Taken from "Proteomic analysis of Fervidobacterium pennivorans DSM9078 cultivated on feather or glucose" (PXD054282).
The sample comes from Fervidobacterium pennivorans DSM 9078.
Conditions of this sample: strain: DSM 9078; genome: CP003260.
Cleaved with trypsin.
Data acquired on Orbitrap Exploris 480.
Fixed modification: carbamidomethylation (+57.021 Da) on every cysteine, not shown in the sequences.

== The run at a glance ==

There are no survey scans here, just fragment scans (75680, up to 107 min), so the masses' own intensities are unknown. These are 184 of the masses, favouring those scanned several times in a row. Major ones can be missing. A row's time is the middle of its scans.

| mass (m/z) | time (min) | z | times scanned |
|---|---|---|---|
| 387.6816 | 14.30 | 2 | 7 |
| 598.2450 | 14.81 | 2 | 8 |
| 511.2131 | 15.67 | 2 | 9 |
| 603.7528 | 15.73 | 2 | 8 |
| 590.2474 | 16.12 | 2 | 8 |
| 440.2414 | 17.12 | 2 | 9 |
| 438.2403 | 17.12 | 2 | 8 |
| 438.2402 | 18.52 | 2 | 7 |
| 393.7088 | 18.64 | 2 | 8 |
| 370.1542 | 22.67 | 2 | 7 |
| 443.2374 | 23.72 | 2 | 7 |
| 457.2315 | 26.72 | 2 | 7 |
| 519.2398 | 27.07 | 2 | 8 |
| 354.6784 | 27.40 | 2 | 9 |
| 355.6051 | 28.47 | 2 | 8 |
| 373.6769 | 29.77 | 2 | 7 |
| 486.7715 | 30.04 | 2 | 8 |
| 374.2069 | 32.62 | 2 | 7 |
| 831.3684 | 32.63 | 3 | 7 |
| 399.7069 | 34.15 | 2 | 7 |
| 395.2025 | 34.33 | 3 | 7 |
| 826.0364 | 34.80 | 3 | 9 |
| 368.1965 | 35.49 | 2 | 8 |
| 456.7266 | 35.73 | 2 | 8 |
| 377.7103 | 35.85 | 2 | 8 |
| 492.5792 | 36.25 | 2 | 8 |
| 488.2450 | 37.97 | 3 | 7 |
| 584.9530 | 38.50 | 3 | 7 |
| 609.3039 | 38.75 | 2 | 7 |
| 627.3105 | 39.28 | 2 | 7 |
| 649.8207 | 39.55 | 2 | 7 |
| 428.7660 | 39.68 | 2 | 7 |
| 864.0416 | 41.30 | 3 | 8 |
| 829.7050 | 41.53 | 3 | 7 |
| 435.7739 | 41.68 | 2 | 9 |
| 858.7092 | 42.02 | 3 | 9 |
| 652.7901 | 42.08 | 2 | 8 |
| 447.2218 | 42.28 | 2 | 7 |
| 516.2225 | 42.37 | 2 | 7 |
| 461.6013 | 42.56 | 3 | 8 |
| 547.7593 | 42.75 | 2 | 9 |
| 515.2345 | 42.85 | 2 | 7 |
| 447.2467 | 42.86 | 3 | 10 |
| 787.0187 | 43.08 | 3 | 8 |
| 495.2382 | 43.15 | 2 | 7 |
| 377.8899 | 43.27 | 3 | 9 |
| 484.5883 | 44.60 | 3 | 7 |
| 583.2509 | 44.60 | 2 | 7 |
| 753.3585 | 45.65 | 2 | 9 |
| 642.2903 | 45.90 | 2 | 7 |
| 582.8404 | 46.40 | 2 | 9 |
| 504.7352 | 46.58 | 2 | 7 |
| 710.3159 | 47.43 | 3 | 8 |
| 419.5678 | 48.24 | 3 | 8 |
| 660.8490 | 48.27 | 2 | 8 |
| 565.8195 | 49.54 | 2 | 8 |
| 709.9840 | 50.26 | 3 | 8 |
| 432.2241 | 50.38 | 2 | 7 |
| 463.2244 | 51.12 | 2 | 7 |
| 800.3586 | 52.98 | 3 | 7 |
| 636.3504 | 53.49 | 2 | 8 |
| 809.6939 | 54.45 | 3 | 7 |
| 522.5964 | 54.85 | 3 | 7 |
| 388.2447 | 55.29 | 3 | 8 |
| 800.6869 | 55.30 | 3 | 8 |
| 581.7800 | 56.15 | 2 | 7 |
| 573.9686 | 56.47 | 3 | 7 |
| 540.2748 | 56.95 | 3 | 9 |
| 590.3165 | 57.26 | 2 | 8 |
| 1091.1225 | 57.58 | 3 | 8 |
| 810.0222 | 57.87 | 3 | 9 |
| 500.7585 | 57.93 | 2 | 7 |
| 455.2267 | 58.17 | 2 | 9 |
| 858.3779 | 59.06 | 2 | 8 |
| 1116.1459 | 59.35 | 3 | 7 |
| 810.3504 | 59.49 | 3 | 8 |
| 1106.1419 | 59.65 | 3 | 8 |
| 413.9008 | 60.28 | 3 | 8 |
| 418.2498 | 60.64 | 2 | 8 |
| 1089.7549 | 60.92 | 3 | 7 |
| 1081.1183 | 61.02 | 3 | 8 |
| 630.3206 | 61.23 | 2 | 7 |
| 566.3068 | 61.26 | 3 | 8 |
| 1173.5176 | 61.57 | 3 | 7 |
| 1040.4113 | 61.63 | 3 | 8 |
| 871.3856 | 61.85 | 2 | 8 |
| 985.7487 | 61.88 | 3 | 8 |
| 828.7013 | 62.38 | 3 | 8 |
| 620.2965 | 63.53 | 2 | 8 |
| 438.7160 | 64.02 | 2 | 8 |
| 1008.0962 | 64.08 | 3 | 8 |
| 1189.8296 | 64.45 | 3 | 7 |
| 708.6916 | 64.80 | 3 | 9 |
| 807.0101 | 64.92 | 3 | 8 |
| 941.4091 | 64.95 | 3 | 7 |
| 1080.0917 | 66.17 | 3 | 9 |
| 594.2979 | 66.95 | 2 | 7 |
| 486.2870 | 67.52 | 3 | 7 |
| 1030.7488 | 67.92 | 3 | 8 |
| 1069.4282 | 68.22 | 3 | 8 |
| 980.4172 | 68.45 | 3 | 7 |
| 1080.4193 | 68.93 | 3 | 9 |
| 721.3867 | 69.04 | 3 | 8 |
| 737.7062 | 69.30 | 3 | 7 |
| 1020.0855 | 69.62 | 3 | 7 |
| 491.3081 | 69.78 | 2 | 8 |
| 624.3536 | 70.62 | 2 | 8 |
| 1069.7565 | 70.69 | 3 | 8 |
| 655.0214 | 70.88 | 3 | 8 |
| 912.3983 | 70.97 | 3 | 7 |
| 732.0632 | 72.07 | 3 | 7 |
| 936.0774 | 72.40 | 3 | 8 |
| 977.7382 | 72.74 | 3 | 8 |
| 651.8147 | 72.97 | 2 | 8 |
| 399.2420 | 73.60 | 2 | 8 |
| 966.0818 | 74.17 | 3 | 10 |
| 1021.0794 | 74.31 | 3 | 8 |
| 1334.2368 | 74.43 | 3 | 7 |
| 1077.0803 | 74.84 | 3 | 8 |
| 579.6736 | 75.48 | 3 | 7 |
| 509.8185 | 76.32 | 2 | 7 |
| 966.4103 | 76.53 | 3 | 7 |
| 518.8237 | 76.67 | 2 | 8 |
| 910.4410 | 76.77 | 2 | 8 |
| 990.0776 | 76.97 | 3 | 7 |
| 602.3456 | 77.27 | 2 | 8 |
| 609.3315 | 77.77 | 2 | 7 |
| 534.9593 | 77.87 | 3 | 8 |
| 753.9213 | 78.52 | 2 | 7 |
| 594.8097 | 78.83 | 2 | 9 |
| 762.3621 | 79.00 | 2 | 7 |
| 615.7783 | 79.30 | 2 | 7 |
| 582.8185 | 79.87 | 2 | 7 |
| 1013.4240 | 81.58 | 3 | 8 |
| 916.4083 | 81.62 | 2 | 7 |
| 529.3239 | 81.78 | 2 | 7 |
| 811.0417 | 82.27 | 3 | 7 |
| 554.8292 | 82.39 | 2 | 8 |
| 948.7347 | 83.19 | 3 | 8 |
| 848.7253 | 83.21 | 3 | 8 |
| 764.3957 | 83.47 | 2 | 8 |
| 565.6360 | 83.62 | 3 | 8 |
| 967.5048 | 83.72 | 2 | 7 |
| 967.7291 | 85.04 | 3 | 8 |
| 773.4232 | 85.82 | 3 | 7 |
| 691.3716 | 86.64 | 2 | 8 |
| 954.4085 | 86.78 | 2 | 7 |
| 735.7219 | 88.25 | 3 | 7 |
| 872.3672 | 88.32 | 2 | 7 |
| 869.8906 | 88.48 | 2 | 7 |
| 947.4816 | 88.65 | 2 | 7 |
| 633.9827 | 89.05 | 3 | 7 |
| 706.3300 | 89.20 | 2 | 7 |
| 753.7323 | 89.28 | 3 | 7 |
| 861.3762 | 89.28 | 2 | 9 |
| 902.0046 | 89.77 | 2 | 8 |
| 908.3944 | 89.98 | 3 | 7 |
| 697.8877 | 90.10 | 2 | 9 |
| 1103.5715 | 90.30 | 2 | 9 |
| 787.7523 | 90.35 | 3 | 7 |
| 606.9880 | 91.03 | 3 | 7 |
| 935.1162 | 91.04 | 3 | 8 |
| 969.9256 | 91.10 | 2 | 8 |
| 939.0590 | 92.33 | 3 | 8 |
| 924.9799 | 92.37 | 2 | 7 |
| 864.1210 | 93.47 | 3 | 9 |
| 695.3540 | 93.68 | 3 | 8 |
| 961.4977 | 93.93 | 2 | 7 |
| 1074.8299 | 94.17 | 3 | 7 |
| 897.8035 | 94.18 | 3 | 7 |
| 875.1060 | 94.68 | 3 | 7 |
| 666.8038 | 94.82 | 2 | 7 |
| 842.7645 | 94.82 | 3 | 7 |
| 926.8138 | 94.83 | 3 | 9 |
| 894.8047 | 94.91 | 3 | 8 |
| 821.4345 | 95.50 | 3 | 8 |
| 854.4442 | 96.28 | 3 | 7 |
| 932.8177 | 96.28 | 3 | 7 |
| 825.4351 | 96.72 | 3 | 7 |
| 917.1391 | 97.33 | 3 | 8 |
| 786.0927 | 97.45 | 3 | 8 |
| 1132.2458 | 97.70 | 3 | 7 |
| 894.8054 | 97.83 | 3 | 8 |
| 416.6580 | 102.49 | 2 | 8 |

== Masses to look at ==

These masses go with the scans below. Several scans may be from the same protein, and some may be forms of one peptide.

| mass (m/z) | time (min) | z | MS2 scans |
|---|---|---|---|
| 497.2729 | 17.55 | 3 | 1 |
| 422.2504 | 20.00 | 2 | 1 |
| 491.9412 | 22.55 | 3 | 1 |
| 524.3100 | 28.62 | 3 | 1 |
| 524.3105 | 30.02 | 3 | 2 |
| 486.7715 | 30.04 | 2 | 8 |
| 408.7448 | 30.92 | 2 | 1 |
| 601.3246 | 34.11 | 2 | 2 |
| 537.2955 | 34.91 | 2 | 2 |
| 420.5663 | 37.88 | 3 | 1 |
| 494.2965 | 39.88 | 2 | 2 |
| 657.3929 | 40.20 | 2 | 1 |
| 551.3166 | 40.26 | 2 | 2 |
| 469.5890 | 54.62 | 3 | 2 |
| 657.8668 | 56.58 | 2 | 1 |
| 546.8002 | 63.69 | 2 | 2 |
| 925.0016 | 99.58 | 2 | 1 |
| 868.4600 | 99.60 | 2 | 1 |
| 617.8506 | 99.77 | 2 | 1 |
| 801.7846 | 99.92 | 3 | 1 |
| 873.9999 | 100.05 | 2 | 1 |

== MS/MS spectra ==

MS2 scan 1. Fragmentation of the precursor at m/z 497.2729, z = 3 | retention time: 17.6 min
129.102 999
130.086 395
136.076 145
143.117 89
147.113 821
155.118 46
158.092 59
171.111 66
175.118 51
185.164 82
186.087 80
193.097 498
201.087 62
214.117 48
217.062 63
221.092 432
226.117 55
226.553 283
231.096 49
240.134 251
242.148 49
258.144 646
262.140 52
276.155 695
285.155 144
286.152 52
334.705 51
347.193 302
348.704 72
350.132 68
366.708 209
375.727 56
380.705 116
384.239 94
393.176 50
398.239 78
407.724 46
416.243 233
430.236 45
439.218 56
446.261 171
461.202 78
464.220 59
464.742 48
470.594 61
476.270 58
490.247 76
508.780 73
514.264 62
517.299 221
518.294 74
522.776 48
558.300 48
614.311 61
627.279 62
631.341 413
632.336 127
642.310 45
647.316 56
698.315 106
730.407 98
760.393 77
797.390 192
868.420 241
Ions assigned: 147.11 y1 +K; 276.16 y2 +E; 347.19 y3 +A; 446.26 y4 +V; 517.30 y5 +A; 631.34 y6 +N; 730.41 y7 +V; 647.32 b5; 760.39 b6 +L; 380.71 b6^2; 430.24 b7^2 +V; 522.78 b9^2 +NA; 129.10 y1-H2O; 130.09 y1-NH3; 258.14 y2-H2O; 614.31 y6-NH3; 514.26 b9-NH3^2; 143.12 internal-AV-CO; 158.09 internal-NA-CO; 171.11 internal-AV; 186.09 internal-NA; 201.09 internal-AE; 214.12 internal-VN; 242.15 internal-AVA; 285.16 internal-VNA; 398.24 internal-LVNA
Best match: M(+15.99)NKKELVNAVAEK
Est. probability: 0.99

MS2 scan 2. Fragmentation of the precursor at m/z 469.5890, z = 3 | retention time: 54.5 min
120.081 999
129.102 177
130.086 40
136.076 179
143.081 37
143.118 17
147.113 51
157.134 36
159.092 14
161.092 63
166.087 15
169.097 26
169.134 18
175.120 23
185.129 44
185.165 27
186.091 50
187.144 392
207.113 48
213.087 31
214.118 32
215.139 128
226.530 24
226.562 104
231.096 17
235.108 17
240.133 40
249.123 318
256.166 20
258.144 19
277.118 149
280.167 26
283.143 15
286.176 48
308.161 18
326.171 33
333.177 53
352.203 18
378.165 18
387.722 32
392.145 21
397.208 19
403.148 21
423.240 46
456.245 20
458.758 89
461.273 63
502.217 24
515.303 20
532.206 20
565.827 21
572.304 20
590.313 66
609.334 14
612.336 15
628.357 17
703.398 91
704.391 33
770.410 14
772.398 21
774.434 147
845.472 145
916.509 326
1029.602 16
Ions assigned: 147.11 y1 +K; 333.18 y3 +GE; 461.27 y4 +K; 590.31 y5 +E; 703.40 y6 +L; 352.20 y6^2; 774.43 y7 +A; 387.72 y7^2; 845.47 y8 +A; 423.24 y8^2; 916.51 y9 +A; 458.76 y9^2; 1029.60 y10 +I; 515.30 y10^2; 565.83 y11^2 +T; 277.12 b2 +FE; 378.17 b3 +T; 129.10 y1-H2O; 130.09 y1-NH3; 258.14 y2-H2O; 572.30 y5-H2O; 249.12 a2; 143.08 internal-AA; 157.13 internal-IA-CO; 185.13 internal-IA; 187.14 internal-TI-CO; 213.09 internal-ET-H2O; 214.12 internal-AAA; 215.14 internal-TI; 231.10 internal-ET; 256.17 internal-IAA; 286.18 internal-TIA; 120.08 imm F
Best match: FETIAAALEKGEK
Est. probability: 0.99

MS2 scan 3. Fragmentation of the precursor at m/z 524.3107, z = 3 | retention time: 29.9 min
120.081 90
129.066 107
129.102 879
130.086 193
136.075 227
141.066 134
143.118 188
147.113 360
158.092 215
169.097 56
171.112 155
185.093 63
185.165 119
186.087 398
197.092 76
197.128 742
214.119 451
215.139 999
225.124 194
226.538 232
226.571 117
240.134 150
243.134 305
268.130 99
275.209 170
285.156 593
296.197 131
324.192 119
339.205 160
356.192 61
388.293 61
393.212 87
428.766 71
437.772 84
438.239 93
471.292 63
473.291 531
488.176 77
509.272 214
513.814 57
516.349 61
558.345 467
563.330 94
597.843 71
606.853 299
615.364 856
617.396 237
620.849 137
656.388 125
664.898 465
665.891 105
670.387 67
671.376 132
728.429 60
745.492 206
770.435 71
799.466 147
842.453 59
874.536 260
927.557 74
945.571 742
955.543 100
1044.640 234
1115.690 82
Ions assigned: 147.11 y1 +K; 275.21 y2 +K; 388.29 y3 +L; 516.35 y4 +Q; 617.40 y5 +T; 745.49 y6 +K; 874.54 y7 +E; 437.77 y7^2; 945.57 y8 +A; 473.29 y8^2; 1044.64 y9 +V; 1115.69 y10 +A; 558.35 y10^2; 615.36 y11^2 +N; 664.90 y12^2 +V; 243.13 b2 +EL; 129.10 y1-H2O; 130.09 y1-NH3; 428.77 y7-H2O^2; 927.56 y8-H2O; 513.81 y9-H2O^2; 606.85 y11-NH3^2; 656.39 y12-NH3^2; 225.12 b2-H2O; 324.19 b3-H2O; 438.24 b4-H2O; 509.27 b5-H2O; 215.14 a2; 143.12 internal-AV-CO; 158.09 internal-NA-CO; 171.11 internal-AV; 186.09 internal-NA; 214.12 internal-VN; 285.16 internal-VNA; 356.19 internal-NAVA; 471.29 internal-KTQL
Best match: ELVNAVAEKTQLKK
Est. probability: 0.99

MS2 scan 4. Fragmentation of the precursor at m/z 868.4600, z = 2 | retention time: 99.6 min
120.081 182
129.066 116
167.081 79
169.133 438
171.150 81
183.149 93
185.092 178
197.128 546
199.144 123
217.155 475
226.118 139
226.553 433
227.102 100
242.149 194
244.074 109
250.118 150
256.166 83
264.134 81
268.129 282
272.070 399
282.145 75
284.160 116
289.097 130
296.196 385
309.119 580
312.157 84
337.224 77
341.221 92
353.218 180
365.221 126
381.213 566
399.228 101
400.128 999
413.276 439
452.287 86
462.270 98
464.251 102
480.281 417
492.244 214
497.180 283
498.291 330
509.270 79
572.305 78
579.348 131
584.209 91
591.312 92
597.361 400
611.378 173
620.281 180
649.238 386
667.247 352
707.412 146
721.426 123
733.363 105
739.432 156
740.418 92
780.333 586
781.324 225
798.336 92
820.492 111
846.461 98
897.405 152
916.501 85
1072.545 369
Ions assigned: 916.50 y9; 572.31 y5-H2O; 312.16 b3-H2O; 120.08 imm F
Best match: DTLFETIAAALEKGEK
Est. probability: 0.60

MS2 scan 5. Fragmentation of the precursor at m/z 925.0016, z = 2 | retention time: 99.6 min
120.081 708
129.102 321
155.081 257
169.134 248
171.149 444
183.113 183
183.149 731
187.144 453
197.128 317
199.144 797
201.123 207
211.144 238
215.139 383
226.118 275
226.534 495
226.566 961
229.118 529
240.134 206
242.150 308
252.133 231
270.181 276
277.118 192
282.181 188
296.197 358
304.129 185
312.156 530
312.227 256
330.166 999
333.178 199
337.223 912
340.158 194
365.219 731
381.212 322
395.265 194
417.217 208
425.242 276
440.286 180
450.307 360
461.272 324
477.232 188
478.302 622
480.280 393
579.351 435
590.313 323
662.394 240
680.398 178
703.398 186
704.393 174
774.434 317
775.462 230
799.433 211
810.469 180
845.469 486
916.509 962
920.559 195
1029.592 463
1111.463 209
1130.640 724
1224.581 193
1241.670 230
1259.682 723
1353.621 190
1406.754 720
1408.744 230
Against scan 2, the neutral mass is about 442.24 Da heavier. Recurring here: that scan's y3, y4, y6, y7, y8, y9 and y10.
Ions assigned: 333.18 y3 +GEK; 461.27 y4 +K; 703.40 y6 +LE; 774.43 y7 +A; 845.47 y8 +A; 916.51 y9 +A; 1029.59 y10 +I; 1130.64 y11 +T; 1406.75 y13 +FE; 229.12 b2 +ID; 330.17 b3 +T; 590.31 b5 +LF; 1259.68 b12; 129.10 y1-H2O; 312.16 b3-H2O; 425.24 b4-H2O; 1241.67 b12-H2O; 201.12 a2; 477.23 internal-DTLF; 120.08 imm F
Best match: IDTLFETIAAALEKGEK
Est. probability: 0.99

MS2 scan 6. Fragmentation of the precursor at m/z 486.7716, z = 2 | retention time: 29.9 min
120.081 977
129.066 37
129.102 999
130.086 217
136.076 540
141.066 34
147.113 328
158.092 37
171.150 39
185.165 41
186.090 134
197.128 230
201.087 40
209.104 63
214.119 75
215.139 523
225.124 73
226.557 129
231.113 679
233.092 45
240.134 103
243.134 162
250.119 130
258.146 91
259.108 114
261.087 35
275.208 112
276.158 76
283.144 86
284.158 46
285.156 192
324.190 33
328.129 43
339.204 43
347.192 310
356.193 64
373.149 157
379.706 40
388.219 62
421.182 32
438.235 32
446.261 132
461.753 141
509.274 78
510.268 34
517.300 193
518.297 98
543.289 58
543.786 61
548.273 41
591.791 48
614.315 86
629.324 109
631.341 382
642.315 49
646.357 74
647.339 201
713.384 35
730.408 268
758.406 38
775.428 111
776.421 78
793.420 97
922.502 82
Against scan 3, this peptide measures about 598.38 Da lighter. Recurring here: that scan's b2 and y1. Shifted by that mass: that scan's y7 to 276.16 (y2 here), y8 to 347.19 (y3 here), y9 to 446.26 (y4 here), y10 to 517.30 (y5 here).
Ions assigned: 147.11 y1 +K; 276.16 y2 +E; 347.19 y3 +A; 446.26 y4 +V; 517.30 y5 +A; 631.34 y6 +N; 730.41 y7 +V; 243.13 b2 +EL; 129.10 y1-H2O; 130.09 y1-NH3; 258.15 y2-H2O; 614.32 y6-NH3; 713.38 y7-NH3; 225.12 b2-H2O; 324.19 b3-H2O; 438.24 b4-H2O; 509.27 b5-H2O; 215.14 a2; 285.16 internal-VNA; 356.19 internal-NAVA
Best match: ELVNAVAEK
Est. probability: 0.99

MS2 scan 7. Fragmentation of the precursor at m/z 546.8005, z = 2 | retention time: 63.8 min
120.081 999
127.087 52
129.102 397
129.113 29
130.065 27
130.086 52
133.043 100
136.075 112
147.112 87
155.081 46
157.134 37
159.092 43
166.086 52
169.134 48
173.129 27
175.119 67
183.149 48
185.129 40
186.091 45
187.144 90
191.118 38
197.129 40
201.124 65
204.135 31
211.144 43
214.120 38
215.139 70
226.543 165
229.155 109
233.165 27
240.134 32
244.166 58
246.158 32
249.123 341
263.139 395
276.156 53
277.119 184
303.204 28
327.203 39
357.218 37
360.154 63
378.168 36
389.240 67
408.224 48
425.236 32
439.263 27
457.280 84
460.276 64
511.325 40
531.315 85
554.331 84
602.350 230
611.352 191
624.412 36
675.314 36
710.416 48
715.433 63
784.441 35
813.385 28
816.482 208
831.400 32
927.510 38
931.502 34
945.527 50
Compared with scan 2, the neutral mass is about 314.16 Da lighter. The peaks in common include that scan's b2, b3 and y1. Moved by the same mass: scan 2's y5 to 276.16 (y2 here), y6 to 389.24 (y3 here), y7 to 460.28 (y4 here), y8 to 531.32 (y5 here), y9 to 602.35 (y6 here).
Ions assigned: 147.11 y1 +K; 276.16 y2 +E; 389.24 y3 +L; 460.28 y4 +A; 531.32 y5 +A; 602.35 y6 +A; 715.43 y7 +I; 816.48 y8 +T; 945.53 y9 +E; 277.12 b2 +FE; 378.17 b3 +T; 129.10 y1-H2O; 130.09 y1-NH3; 927.51 y9-H2O; 360.15 b3-H2O; 249.12 a2; 157.13 internal-IA-CO; 185.13 internal-IA; 187.14 internal-TI-CO; 197.13 internal-TI-H2O; 214.12 internal-AAA; 215.14 internal-TI; 327.20 internal-IAAA; 120.08 imm F
Best match: FETIAAALEK
Est. probability: 0.99

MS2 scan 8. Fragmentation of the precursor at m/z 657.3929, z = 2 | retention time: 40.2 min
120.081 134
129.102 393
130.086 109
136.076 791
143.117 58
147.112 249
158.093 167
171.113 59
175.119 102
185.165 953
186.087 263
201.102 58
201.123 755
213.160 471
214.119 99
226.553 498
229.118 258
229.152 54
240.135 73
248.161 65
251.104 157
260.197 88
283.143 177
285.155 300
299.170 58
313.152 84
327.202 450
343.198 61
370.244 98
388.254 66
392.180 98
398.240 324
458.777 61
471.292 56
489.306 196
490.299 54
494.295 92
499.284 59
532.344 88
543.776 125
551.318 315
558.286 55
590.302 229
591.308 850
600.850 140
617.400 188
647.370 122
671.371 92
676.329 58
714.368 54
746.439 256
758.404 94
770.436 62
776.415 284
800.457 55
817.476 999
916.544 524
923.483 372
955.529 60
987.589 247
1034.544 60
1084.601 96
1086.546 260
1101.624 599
Ions assigned: 147.11 y1 +K; 260.20 y2 +L; 388.25 y3 +Q; 489.31 y4 +T; 617.40 y5 +K; 746.44 y6 +E; 817.48 y7 +A; 916.54 y8 +V; 458.78 y8^2; 987.59 y9 +A; 494.30 y9^2; 1101.62 y10 +N; 551.32 y10^2; 600.85 y11^2 +V; 213.16 b2 +LV; 327.20 b3 +N; 398.24 b4 +A; 129.10 y1-H2O; 130.09 y1-NH3; 370.24 y3-H2O; 471.29 y4-H2O; 800.46 y7-NH3; 1084.60 y10-NH3; 185.17 a2; 143.12 internal-AV-CO; 158.09 internal-NA-CO; 171.11 internal-AV; 186.09 internal-NA; 214.12 internal-VN; 285.16 internal-VNA; 343.20 internal-TQL
Best match: LVNAVAEKTQLK
Est. probability: 0.99

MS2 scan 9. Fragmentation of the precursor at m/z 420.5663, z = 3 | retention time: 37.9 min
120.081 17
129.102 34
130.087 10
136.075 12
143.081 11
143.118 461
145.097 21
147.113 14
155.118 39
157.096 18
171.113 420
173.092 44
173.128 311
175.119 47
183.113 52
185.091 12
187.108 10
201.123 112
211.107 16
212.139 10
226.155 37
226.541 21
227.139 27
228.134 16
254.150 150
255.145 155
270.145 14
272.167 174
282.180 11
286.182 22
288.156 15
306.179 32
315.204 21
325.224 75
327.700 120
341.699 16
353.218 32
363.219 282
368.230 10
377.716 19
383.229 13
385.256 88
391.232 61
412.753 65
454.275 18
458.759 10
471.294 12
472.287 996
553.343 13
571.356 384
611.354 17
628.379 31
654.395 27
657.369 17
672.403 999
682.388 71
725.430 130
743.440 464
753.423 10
Ions assigned: no assignments
Best match: unidentified

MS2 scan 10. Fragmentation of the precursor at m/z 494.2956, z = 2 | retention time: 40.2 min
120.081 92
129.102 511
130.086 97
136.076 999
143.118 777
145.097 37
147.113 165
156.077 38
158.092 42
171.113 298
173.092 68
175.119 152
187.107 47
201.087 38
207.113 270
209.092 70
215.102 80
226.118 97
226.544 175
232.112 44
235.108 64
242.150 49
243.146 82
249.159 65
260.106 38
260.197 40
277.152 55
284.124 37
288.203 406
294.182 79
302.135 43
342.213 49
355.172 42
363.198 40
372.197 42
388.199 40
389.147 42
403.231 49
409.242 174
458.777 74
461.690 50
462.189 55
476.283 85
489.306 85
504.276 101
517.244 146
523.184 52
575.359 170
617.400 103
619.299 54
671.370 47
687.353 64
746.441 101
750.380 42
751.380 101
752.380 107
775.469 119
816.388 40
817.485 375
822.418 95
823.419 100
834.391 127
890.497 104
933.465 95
Against scan 8, this peptide measures about 326.19 Da lighter. The peaks in common include scan 8's y1, y2, y4, y5, y6, y7 and y8^2.
Ions assigned: 147.11 y1 +K; 260.20 y2 +L; 489.31 y4 +TQ; 617.40 y5 +K; 746.44 y6 +E; 817.49 y7 +A; 409.24 y7^2; 458.78 y8^2 +V; 171.11 b2 +AV; 242.15 b3 +A; 129.10 y1-H2O; 130.09 y1-NH3; 143.12 a2
Best match: AVAEKTQLK
Est. probability: 0.99

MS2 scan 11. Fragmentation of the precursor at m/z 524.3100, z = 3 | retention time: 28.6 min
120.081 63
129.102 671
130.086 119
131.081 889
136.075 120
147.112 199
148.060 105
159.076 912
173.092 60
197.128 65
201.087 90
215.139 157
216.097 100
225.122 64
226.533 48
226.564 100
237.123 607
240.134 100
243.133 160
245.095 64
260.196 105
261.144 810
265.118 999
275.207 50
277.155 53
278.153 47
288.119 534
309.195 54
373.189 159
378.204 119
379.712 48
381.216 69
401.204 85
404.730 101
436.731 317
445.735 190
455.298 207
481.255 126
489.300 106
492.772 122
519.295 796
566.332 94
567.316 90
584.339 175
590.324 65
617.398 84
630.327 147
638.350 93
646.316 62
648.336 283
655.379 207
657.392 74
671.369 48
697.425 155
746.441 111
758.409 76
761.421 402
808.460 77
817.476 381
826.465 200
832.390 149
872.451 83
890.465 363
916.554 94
Relative to scan 8, the neutral mass is about 257.14 Da heavier. Shared peaks include that scan's y1, y2, y4, y5, y6, y7 and y8. Shifted by that mass: that scan's b3 to 584.34 (b5 here), b4 to 655.38 (b6 here).
Ions assigned: 147.11 y1 +K; 260.20 y2 +L; 489.30 y4 +TQ; 617.40 y5 +K; 746.44 y6 +E; 817.48 y7 +A; 916.55 y8 +V; 657.39 y12^2; 584.34 b5; 655.38 b6 +A; 129.10 y1-H2O; 130.09 y1-NH3; 240.13 b2-H2O; 566.33 b5-H2O; 567.32 b5-NH3; 638.35 b6-NH3; 808.46 b8-NH3; 404.73 b8-NH3^2
Best match: KELVNAVAEKTQLK
Est. probability: 0.99

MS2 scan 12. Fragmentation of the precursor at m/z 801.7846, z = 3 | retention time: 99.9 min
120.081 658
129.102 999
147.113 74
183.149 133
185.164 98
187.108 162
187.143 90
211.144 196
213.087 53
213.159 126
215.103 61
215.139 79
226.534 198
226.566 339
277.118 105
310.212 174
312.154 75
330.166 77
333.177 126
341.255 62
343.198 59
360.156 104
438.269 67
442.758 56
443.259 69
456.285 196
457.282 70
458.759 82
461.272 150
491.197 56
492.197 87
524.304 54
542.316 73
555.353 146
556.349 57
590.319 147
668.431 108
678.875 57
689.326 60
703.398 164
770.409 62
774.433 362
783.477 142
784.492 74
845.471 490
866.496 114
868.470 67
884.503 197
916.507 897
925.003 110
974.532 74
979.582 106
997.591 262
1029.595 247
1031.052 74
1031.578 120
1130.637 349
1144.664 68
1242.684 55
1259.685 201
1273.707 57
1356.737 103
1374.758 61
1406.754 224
Compared with scan 5, the neutral mass is about 554.34 Da heavier. The peaks in common include scan 5's y4, y6, y7, y8, y9, y10, y11 and y13. Moved by the same mass: that scan's b3 to 884.50 (b8 here), b5 to 1144.66 (b10 here).
Ions assigned: 147.11 y1 +K; 333.18 y3 +GE; 461.27 y4 +K; 590.32 y5 +E; 703.40 y6 +L; 774.43 y7 +A; 845.47 y8 +A; 916.51 y9 +A; 458.76 y9^2; 1029.60 y10 +I; 1130.64 y11 +T; 1259.69 y12 +E; 1406.75 y13 +F; 868.47 y16^2 +DTL; 925.00 y17^2 +I; 974.53 y18^2 +V; 215.10 b2 +DV; 343.20 b3 +K; 456.29 b4 +L; 555.35 b5 +V; 668.43 b6 +I; 884.50 b8 +DT; 442.76 b8^2; 997.59 b9 +L; 1144.66 b10 +F; 1273.71 b11 +E; 1374.76 b12 +T; 129.10 y1-H2O; 443.26 y4-H2O; 438.27 b4-H2O; 866.50 b8-H2O; 979.58 b9-H2O; 1356.74 b12-H2O; 678.88 b12-H2O^2; 187.11 a2; 185.16 internal-LV-CO; 187.14 internal-TL-CO; 213.16 internal-LV; 215.14 internal-TL; 277.12 internal-FE; 312.15 internal-IDT-H2O; 330.17 internal-IDT; 341.26 internal-VKL; 120.08 imm F
Best match: DVKLVIDTLFETIAAALEKGEK
Est. probability: 0.99

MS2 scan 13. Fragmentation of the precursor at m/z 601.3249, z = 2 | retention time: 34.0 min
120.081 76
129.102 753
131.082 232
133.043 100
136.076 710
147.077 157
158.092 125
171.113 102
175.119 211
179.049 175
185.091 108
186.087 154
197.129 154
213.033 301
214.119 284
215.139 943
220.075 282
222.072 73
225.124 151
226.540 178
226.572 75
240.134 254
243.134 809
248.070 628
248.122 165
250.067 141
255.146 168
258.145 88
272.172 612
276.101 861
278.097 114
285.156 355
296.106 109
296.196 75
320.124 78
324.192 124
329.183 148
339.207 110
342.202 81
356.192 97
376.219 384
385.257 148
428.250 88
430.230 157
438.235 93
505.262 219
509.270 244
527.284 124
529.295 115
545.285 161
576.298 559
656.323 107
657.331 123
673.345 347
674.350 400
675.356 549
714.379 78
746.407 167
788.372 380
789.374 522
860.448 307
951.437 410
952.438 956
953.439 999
Relative to scan 6, the neutral mass is about 229.11 Da heavier. The peaks in common include scan 6's b2. Moved by the same mass: that scan's y1 to 376.22 (y3 here), y2 to 505.26 (y4 here), y3 to 576.30 (y5 here), y5 to 746.41 (y7 here), y6 to 860.45 (y8 here).
Ions assigned: 147.08 y1 +Q; 248.12 y2 +T; 376.22 y3 +K; 505.26 y4 +E; 576.30 y5 +A; 746.41 y7 +AV; 860.45 y8 +N; 243.13 b2 +EL; 342.20 b3 +V; 527.28 b5 +NA; 329.18 y6-H2O^2; 225.12 b2-H2O; 324.19 b3-H2O; 438.24 b4-H2O; 509.27 b5-H2O; 215.14 a2; 285.16 internal-VNA; 356.19 internal-NAVA; 428.25 internal-VAEK; 430.23 internal-AEKT
Best match: ELVNAVAEKTQ
Est. probability: 0.99

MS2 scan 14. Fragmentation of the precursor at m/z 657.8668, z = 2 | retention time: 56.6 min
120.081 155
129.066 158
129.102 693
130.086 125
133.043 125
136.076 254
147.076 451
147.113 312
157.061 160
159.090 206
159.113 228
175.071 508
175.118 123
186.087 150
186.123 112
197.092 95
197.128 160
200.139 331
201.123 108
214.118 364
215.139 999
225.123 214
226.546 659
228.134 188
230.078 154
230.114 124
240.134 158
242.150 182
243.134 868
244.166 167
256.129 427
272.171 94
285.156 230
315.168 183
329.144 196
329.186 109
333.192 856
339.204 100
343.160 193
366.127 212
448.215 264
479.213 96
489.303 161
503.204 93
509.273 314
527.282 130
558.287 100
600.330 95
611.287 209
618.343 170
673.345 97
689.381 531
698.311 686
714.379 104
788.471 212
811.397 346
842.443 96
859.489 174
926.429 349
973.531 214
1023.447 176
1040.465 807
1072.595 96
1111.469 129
Relative to scan 13, the neutral mass is about 113.08 Da heavier. The peaks in common include scan 13's b2 and b5. Shifted by that mass: that scan's y3 to 489.30 (y4 here), y4 to 618.34 (y5 here), y5 to 689.38 (y6 here), y7 to 859.49 (y8 here), y8 to 973.53 (y9 here).
Ions assigned: 489.30 y4; 618.34 y5 +E; 689.38 y6 +A; 859.49 y8 +AV; 973.53 y9 +N; 1072.60 y10 +V; 243.13 b2 +EL; 527.28 b5 +VNA; 242.15 y2-H2O; 600.33 y5-H2O; 225.12 b2-H2O; 509.27 b5-H2O; 215.14 a2; 285.16 internal-VNA
Best match: ELVNAVAEKTQL
Est. probability: 0.99

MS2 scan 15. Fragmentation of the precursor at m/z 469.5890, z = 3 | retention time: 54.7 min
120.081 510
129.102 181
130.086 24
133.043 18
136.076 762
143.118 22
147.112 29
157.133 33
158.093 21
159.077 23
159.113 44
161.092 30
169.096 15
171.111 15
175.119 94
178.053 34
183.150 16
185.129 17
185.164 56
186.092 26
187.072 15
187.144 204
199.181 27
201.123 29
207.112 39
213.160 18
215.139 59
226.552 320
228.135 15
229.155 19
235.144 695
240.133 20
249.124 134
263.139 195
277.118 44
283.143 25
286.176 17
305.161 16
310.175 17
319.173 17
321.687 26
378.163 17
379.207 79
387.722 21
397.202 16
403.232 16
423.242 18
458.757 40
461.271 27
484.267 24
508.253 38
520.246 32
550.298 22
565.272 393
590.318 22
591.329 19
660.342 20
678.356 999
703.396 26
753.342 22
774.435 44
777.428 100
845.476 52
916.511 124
Same precursor as scan 2 and at about the same time. The peaks in common include that scan's y5, y6, y7, y7^2, y8, y8^2, y9 and y9^2.
Ions assigned: 147.11 y1 +K; 461.27 y4 +KGE; 590.32 y5 +E; 703.40 y6 +L; 774.44 y7 +A; 387.72 y7^2; 845.48 y8 +A; 423.24 y8^2; 916.51 y9 +A; 458.76 y9^2; 277.12 b2 +FE; 378.16 b3 +T; 129.10 y1-H2O; 130.09 y1-NH3; 379.21 y7-NH3^2; 249.12 a2; 120.08 imm F
Best match: FETIAAALEKGEK
Est. probability: 0.99

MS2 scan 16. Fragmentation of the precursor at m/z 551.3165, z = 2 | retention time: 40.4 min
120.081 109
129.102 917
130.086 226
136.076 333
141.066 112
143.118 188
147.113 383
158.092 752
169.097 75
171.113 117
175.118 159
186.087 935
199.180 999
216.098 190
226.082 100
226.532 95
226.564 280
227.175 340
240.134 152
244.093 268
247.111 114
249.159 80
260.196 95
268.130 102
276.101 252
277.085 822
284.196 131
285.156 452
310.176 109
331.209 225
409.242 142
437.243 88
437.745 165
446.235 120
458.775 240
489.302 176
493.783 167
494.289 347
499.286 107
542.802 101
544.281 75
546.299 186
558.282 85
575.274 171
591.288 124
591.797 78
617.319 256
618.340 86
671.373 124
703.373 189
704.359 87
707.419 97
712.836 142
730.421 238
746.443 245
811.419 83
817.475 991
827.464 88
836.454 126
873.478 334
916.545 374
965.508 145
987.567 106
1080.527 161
Relative to scan 10, the neutral mass is about 114.04 Da heavier. Shared peaks include that scan's y1, y2, y4, y6, y7, y7^2 and y8^2. Moved by the same mass: that scan's b2 to 285.16 (b3 here).
Ions assigned: 147.11 y1 +K; 260.20 y2 +L; 489.30 y4 +TQ; 746.44 y6 +EK; 817.48 y7 +A; 409.24 y7^2; 916.55 y8 +V; 458.78 y8^2; 494.29 y9^2 +A; 186.09 b2 +NA; 285.16 b3 +V; 129.10 y1-H2O; 130.09 y1-NH3; 268.13 b3-NH3; 158.09 a2; 542.80 precursor-NH3^2
Best match: NAVAEKTQLK
Est. probability: 0.99

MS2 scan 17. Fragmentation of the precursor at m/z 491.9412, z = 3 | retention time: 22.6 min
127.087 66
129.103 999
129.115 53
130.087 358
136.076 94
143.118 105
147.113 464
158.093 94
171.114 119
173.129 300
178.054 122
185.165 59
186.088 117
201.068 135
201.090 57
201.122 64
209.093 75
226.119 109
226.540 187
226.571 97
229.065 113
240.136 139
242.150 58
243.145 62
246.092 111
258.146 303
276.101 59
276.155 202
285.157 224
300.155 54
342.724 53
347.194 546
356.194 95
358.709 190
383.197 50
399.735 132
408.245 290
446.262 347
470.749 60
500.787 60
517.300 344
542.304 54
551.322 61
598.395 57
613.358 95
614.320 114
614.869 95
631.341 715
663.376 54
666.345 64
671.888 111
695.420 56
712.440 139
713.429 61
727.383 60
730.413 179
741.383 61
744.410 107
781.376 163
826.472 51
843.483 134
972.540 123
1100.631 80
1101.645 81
Relative to scan 1, this peptide measures about 16.00 Da lighter. Shared peaks include scan 1's y1, y2, y3, y4, y5, y6 and y7. Shifted by that mass: that scan's b6 to 744.41.
Ions assigned: 147.11 y1 +K; 276.16 y2 +E; 347.19 y3 +A; 446.26 y4 +V; 517.30 y5 +A; 631.34 y6 +N; 730.41 y7 +V; 972.54 y9 +EL; 1100.63 y10 +K; 614.87 y11^2 +K; 671.89 y12^2 +N; 246.09 b2 +MN; 744.41 b6; 843.48 b7 +V; 129.10 y1-H2O; 130.09 y1-NH3; 258.15 y2-H2O; 614.32 y6-NH3; 826.47 y8-NH3; 542.30 y10-NH3^2; 663.38 y12-NH3^2; 229.07 b2-NH3; 727.38 b6-NH3; 470.75 b8-NH3^2; 143.12 internal-AV-CO; 158.09 internal-NA-CO; 171.11 internal-AV; 186.09 internal-NA; 242.15 internal-AVA; 243.15 internal-NK; 285.16 internal-VNA; 300.16 internal-VAE; 356.19 internal-NAVA
Best match: MNKKELVNAVAEK
Est. probability: 0.99

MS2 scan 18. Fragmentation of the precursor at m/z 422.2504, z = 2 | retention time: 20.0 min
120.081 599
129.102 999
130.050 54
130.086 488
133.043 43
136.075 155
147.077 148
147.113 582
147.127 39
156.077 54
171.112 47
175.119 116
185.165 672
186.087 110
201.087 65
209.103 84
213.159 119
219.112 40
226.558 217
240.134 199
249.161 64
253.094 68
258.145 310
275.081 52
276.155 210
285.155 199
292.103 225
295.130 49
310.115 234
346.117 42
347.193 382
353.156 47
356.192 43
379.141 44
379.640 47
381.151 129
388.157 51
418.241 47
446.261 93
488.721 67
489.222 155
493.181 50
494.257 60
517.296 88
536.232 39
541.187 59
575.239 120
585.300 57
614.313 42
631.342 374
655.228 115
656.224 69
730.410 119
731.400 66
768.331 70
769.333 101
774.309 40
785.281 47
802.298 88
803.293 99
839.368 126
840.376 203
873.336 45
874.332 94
Relative to scan 6, the neutral mass is about 129.04 Da lighter. Recurring here: scan 6's y1, y2, y3, y4, y5, y6 and y7.
Ions assigned: 147.11 y1 +K; 276.16 y2 +E; 347.19 y3 +A; 446.26 y4 +V; 517.30 y5 +A; 631.34 y6 +N; 730.41 y7 +V; 213.16 b2 +LV; 129.10 y1-H2O; 130.09 y1-NH3; 258.15 y2-H2O; 614.31 y6-NH3; 185.17 a2; 285.16 internal-VNA; 356.19 internal-NAVA
Best match: LVNAVAEK
Est. probability: 0.99

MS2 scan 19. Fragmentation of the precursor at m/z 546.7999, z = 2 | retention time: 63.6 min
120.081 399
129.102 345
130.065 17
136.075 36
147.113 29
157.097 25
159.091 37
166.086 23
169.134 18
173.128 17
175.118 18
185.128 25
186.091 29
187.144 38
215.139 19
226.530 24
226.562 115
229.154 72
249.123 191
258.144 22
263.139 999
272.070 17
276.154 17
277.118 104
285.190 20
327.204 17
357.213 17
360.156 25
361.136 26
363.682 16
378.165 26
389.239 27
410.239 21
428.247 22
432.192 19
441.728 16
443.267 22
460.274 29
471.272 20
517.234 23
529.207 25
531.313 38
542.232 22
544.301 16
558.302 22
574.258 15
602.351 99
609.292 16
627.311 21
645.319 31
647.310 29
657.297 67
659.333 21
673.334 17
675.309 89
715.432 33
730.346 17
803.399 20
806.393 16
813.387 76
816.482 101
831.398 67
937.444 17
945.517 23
The same precursor as scan 7 and at about the same time. The peaks in common include scan 7's y2, y3, y4, y5, y6, y7, y8 and y9.
Ions assigned: 147.11 y1 +K; 276.15 y2 +E; 389.24 y3 +L; 460.27 y4 +A; 531.31 y5 +A; 602.35 y6 +A; 715.43 y7 +I; 816.48 y8 +T; 945.52 y9 +E; 277.12 b2 +FE; 378.17 b3 +T; 129.10 y1-H2O; 258.14 y2-H2O; 360.16 b3-H2O; 249.12 a2; 327.20 internal-IAAA; 357.21 internal-TIAA; 120.08 imm F
Best match: FETIAAALEK
Est. probability: 0.99

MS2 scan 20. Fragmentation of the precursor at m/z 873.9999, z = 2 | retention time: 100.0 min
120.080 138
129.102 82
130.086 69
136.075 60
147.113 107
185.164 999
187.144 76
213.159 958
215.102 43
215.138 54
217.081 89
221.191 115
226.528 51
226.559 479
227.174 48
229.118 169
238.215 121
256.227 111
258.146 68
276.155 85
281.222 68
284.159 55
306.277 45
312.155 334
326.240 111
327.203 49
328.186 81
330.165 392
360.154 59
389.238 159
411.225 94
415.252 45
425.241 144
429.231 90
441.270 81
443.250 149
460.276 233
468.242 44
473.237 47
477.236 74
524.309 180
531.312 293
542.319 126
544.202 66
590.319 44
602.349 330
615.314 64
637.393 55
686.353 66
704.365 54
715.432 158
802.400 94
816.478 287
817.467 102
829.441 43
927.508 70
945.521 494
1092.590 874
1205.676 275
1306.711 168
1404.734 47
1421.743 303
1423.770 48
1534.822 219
Against scan 7, this peptide measures about 654.40 Da heavier. Recurring here: that scan's y2, y3, y4, y5, y6, y7, y8 and y9.
Ions assigned: 147.11 y1 +K; 276.16 y2 +E; 389.24 y3 +L; 460.28 y4 +A; 531.31 y5 +A; 602.35 y6 +A; 715.43 y7 +I; 816.48 y8 +T; 945.52 y9 +E; 1092.59 y10 +F; 1205.68 y11 +L; 1306.71 y12 +T; 1421.74 y13 +D; 1534.82 y14 +I; 213.16 b2 +LV; 326.24 b3 +I; 441.27 b4 +D; 542.32 b5 +T; 129.10 y1-H2O; 130.09 y1-NH3; 258.15 y2-H2O; 443.25 y4-NH3; 927.51 y9-H2O; 1404.73 y13-NH3; 524.31 b5-H2O; 637.39 b6-H2O; 185.16 a2; 187.14 internal-TL-CO; 215.14 internal-TL; 217.08 internal-DT; 229.12 internal-ID; 312.16 internal-IDT-H2O; 327.20 internal-IAAA; 328.19 internal-VID; 330.17 internal-IDT; 429.23 internal-VIDT; 477.24 internal-DTLF; 120.08 imm F
Best match: LVIDTLFETIAAALEK
Est. probability: 0.99

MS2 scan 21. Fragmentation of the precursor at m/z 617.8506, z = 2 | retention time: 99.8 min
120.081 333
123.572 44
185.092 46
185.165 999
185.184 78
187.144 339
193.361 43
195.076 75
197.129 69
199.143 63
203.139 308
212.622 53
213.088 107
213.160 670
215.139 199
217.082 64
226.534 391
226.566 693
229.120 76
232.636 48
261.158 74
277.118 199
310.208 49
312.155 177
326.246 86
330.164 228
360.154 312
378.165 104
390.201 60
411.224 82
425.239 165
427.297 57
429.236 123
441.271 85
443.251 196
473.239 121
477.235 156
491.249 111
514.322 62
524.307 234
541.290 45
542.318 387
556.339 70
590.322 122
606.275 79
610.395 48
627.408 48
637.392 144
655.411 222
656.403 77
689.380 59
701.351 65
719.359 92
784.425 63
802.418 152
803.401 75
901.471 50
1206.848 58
Against scan 20, the neutral mass is about 512.30 Da lighter. Shared peaks include scan 20's b2, b3, b4 and b5. Moved by the same mass: scan 20's y7 to 203.14 (y2 here).
Ions assigned: 203.14 y2 +IA; 213.16 b2 +LV; 326.25 b3 +I; 441.27 b4 +D; 542.32 b5 +T; 655.41 b6 +L; 524.31 b5-H2O; 637.39 b6-H2O; 185.17 a2; 514.32 a5; 627.41 a6; 312.16 internal-IDT-H2O; 330.16 internal-IDT; 360.15 internal-FET-H2O; 378.17 internal-FET; 390.20 internal-LFE; 429.24 internal-VIDT; 443.25 internal-IDTL; 477.24 internal-DTLF; 491.25 internal-TLFE; 120.08 imm F
Best match: LVIDTLFETIA
Est. probability: 0.99

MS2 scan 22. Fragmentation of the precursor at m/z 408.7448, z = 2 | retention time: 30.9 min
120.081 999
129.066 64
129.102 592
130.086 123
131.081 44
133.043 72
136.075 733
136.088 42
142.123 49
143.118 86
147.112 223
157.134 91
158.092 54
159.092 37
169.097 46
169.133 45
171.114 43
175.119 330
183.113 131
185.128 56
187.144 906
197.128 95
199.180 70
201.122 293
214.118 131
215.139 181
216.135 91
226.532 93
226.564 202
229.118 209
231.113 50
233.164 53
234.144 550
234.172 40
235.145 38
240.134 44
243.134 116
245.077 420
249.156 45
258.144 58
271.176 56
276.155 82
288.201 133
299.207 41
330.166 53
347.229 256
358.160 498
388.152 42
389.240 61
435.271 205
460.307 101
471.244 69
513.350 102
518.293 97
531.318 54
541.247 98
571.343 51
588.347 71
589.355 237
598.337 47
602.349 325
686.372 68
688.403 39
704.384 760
Relative to scan 19, this peptide measures about 276.11 Da lighter. Shared peaks include that scan's y1, y2, y3, y5 and y6.
Ions assigned: 147.11 y1 +K; 276.16 y2 +E; 389.24 y3 +L; 531.32 y5 +AA; 602.35 y6 +A; 215.14 b2 +TI; 129.10 y1-H2O; 130.09 y1-NH3; 258.14 y2-H2O; 197.13 b2-H2O; 187.14 a2
Best match: TIAAALEK
Est. probability: 0.75
Runners-up: INEILSK 0.05

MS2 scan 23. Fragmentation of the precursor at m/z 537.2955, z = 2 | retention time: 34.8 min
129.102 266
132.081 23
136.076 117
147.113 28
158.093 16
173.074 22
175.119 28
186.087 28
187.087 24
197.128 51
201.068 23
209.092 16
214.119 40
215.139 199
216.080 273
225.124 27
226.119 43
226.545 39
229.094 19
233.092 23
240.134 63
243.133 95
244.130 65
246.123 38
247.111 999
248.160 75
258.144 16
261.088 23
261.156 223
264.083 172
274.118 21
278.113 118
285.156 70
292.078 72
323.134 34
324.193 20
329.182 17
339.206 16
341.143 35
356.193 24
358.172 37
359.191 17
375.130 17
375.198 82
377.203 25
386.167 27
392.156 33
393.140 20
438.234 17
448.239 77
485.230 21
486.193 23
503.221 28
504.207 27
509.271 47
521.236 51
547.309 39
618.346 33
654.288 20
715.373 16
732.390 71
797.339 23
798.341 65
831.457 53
Against scan 6, the neutral mass is about 101.05 Da heavier. The peaks in common include scan 6's b2. Shifted by that mass: scan 6's y1 to 248.16 (y2 here), y2 to 377.20 (y3 here), y3 to 448.24 (y4 here), y4 to 547.31 (y5 here), y5 to 618.35 (y6 here).
Ions assigned: 248.16 y2 +KT; 377.20 y3 +E; 448.24 y4 +A; 547.31 y5 +V; 618.35 y6 +A; 732.39 y7 +N; 831.46 y8 +V; 243.13 b2 +EL; 359.19 y3-H2O; 225.12 b2-H2O; 324.19 b3-H2O; 438.23 b4-H2O; 509.27 b5-H2O; 215.14 a2
Best match: ELVNAVAEKT
Est. probability: 0.99

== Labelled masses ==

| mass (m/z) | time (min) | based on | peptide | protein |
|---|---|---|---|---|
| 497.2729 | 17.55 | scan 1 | M(+15.99)NKKELVNAVAEK | Bacterial nucleoid DNA-binding protein (H9U9H9) |
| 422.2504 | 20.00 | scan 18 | LVNAVAEK | Bacterial nucleoid DNA-binding protein (H9U9H9) |
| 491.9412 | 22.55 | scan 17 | MNKKELVNAVAEK | Bacterial nucleoid DNA-binding protein (H9U9H9) |
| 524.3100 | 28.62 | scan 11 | KELVNAVAEKTQLK | Bacterial nucleoid DNA-binding protein (H9U9H9) |
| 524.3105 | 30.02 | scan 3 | ELVNAVAEKTQLKK | Bacterial nucleoid DNA-binding protein (H9U9H9) |
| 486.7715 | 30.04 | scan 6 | ELVNAVAEK | Bacterial nucleoid DNA-binding protein (H9U9H9) |
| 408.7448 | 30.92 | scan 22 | TIAAALEK (uncertain) | Bacterial nucleoid DNA-binding protein (H9U9H9), if the peptide is right |
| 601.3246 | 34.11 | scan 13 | ELVNAVAEKTQ | Bacterial nucleoid DNA-binding protein (H9U9H9) |
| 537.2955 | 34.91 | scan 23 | ELVNAVAEKT | Bacterial nucleoid DNA-binding protein (H9U9H9) |
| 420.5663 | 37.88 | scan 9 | unassigned | - |
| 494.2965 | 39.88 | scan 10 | AVAEKTQLK | Bacterial nucleoid DNA-binding protein (H9U9H9) |
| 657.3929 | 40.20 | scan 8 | LVNAVAEKTQLK | Bacterial nucleoid DNA-binding protein (H9U9H9) |
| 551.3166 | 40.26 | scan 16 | NAVAEKTQLK | Bacterial nucleoid DNA-binding protein (H9U9H9) |
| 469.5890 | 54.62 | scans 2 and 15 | FETIAAALEKGEK | Bacterial nucleoid DNA-binding protein (H9U9H9) |
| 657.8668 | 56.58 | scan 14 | ELVNAVAEKTQL | Bacterial nucleoid DNA-binding protein (H9U9H9) |
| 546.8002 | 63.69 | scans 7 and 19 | FETIAAALEK | Bacterial nucleoid DNA-binding protein (H9U9H9) |
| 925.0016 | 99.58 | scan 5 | IDTLFETIAAALEKGEK | Bacterial nucleoid DNA-binding protein (H9U9H9) |
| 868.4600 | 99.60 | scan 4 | DTLFETIAAALEKGEK (uncertain) | Bacterial nucleoid DNA-binding protein (H9U9H9), if the peptide is right |
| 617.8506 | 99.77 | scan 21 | LVIDTLFETIA | Bacterial nucleoid DNA-binding protein (H9U9H9) |
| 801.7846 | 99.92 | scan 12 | DVKLVIDTLFETIAAALEKGEK | Bacterial nucleoid DNA-binding protein (H9U9H9) |
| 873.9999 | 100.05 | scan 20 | LVIDTLFETIAAALEK | Bacterial nucleoid DNA-binding protein (H9U9H9) |

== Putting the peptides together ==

- Scans 1, 2, 3, 5, 6, 7, 8, 10, 11, 12, 13, 14, 15, 16, 17, 18, 19, 20, 21 and 23: 17 peptides of Bacterial nucleoid DNA-binding protein (Ferpe_0009, H9U9H9). These scans cover residues 1-18 and 20-41 of its 91 residues. Scans 4 and 22 may belong here too.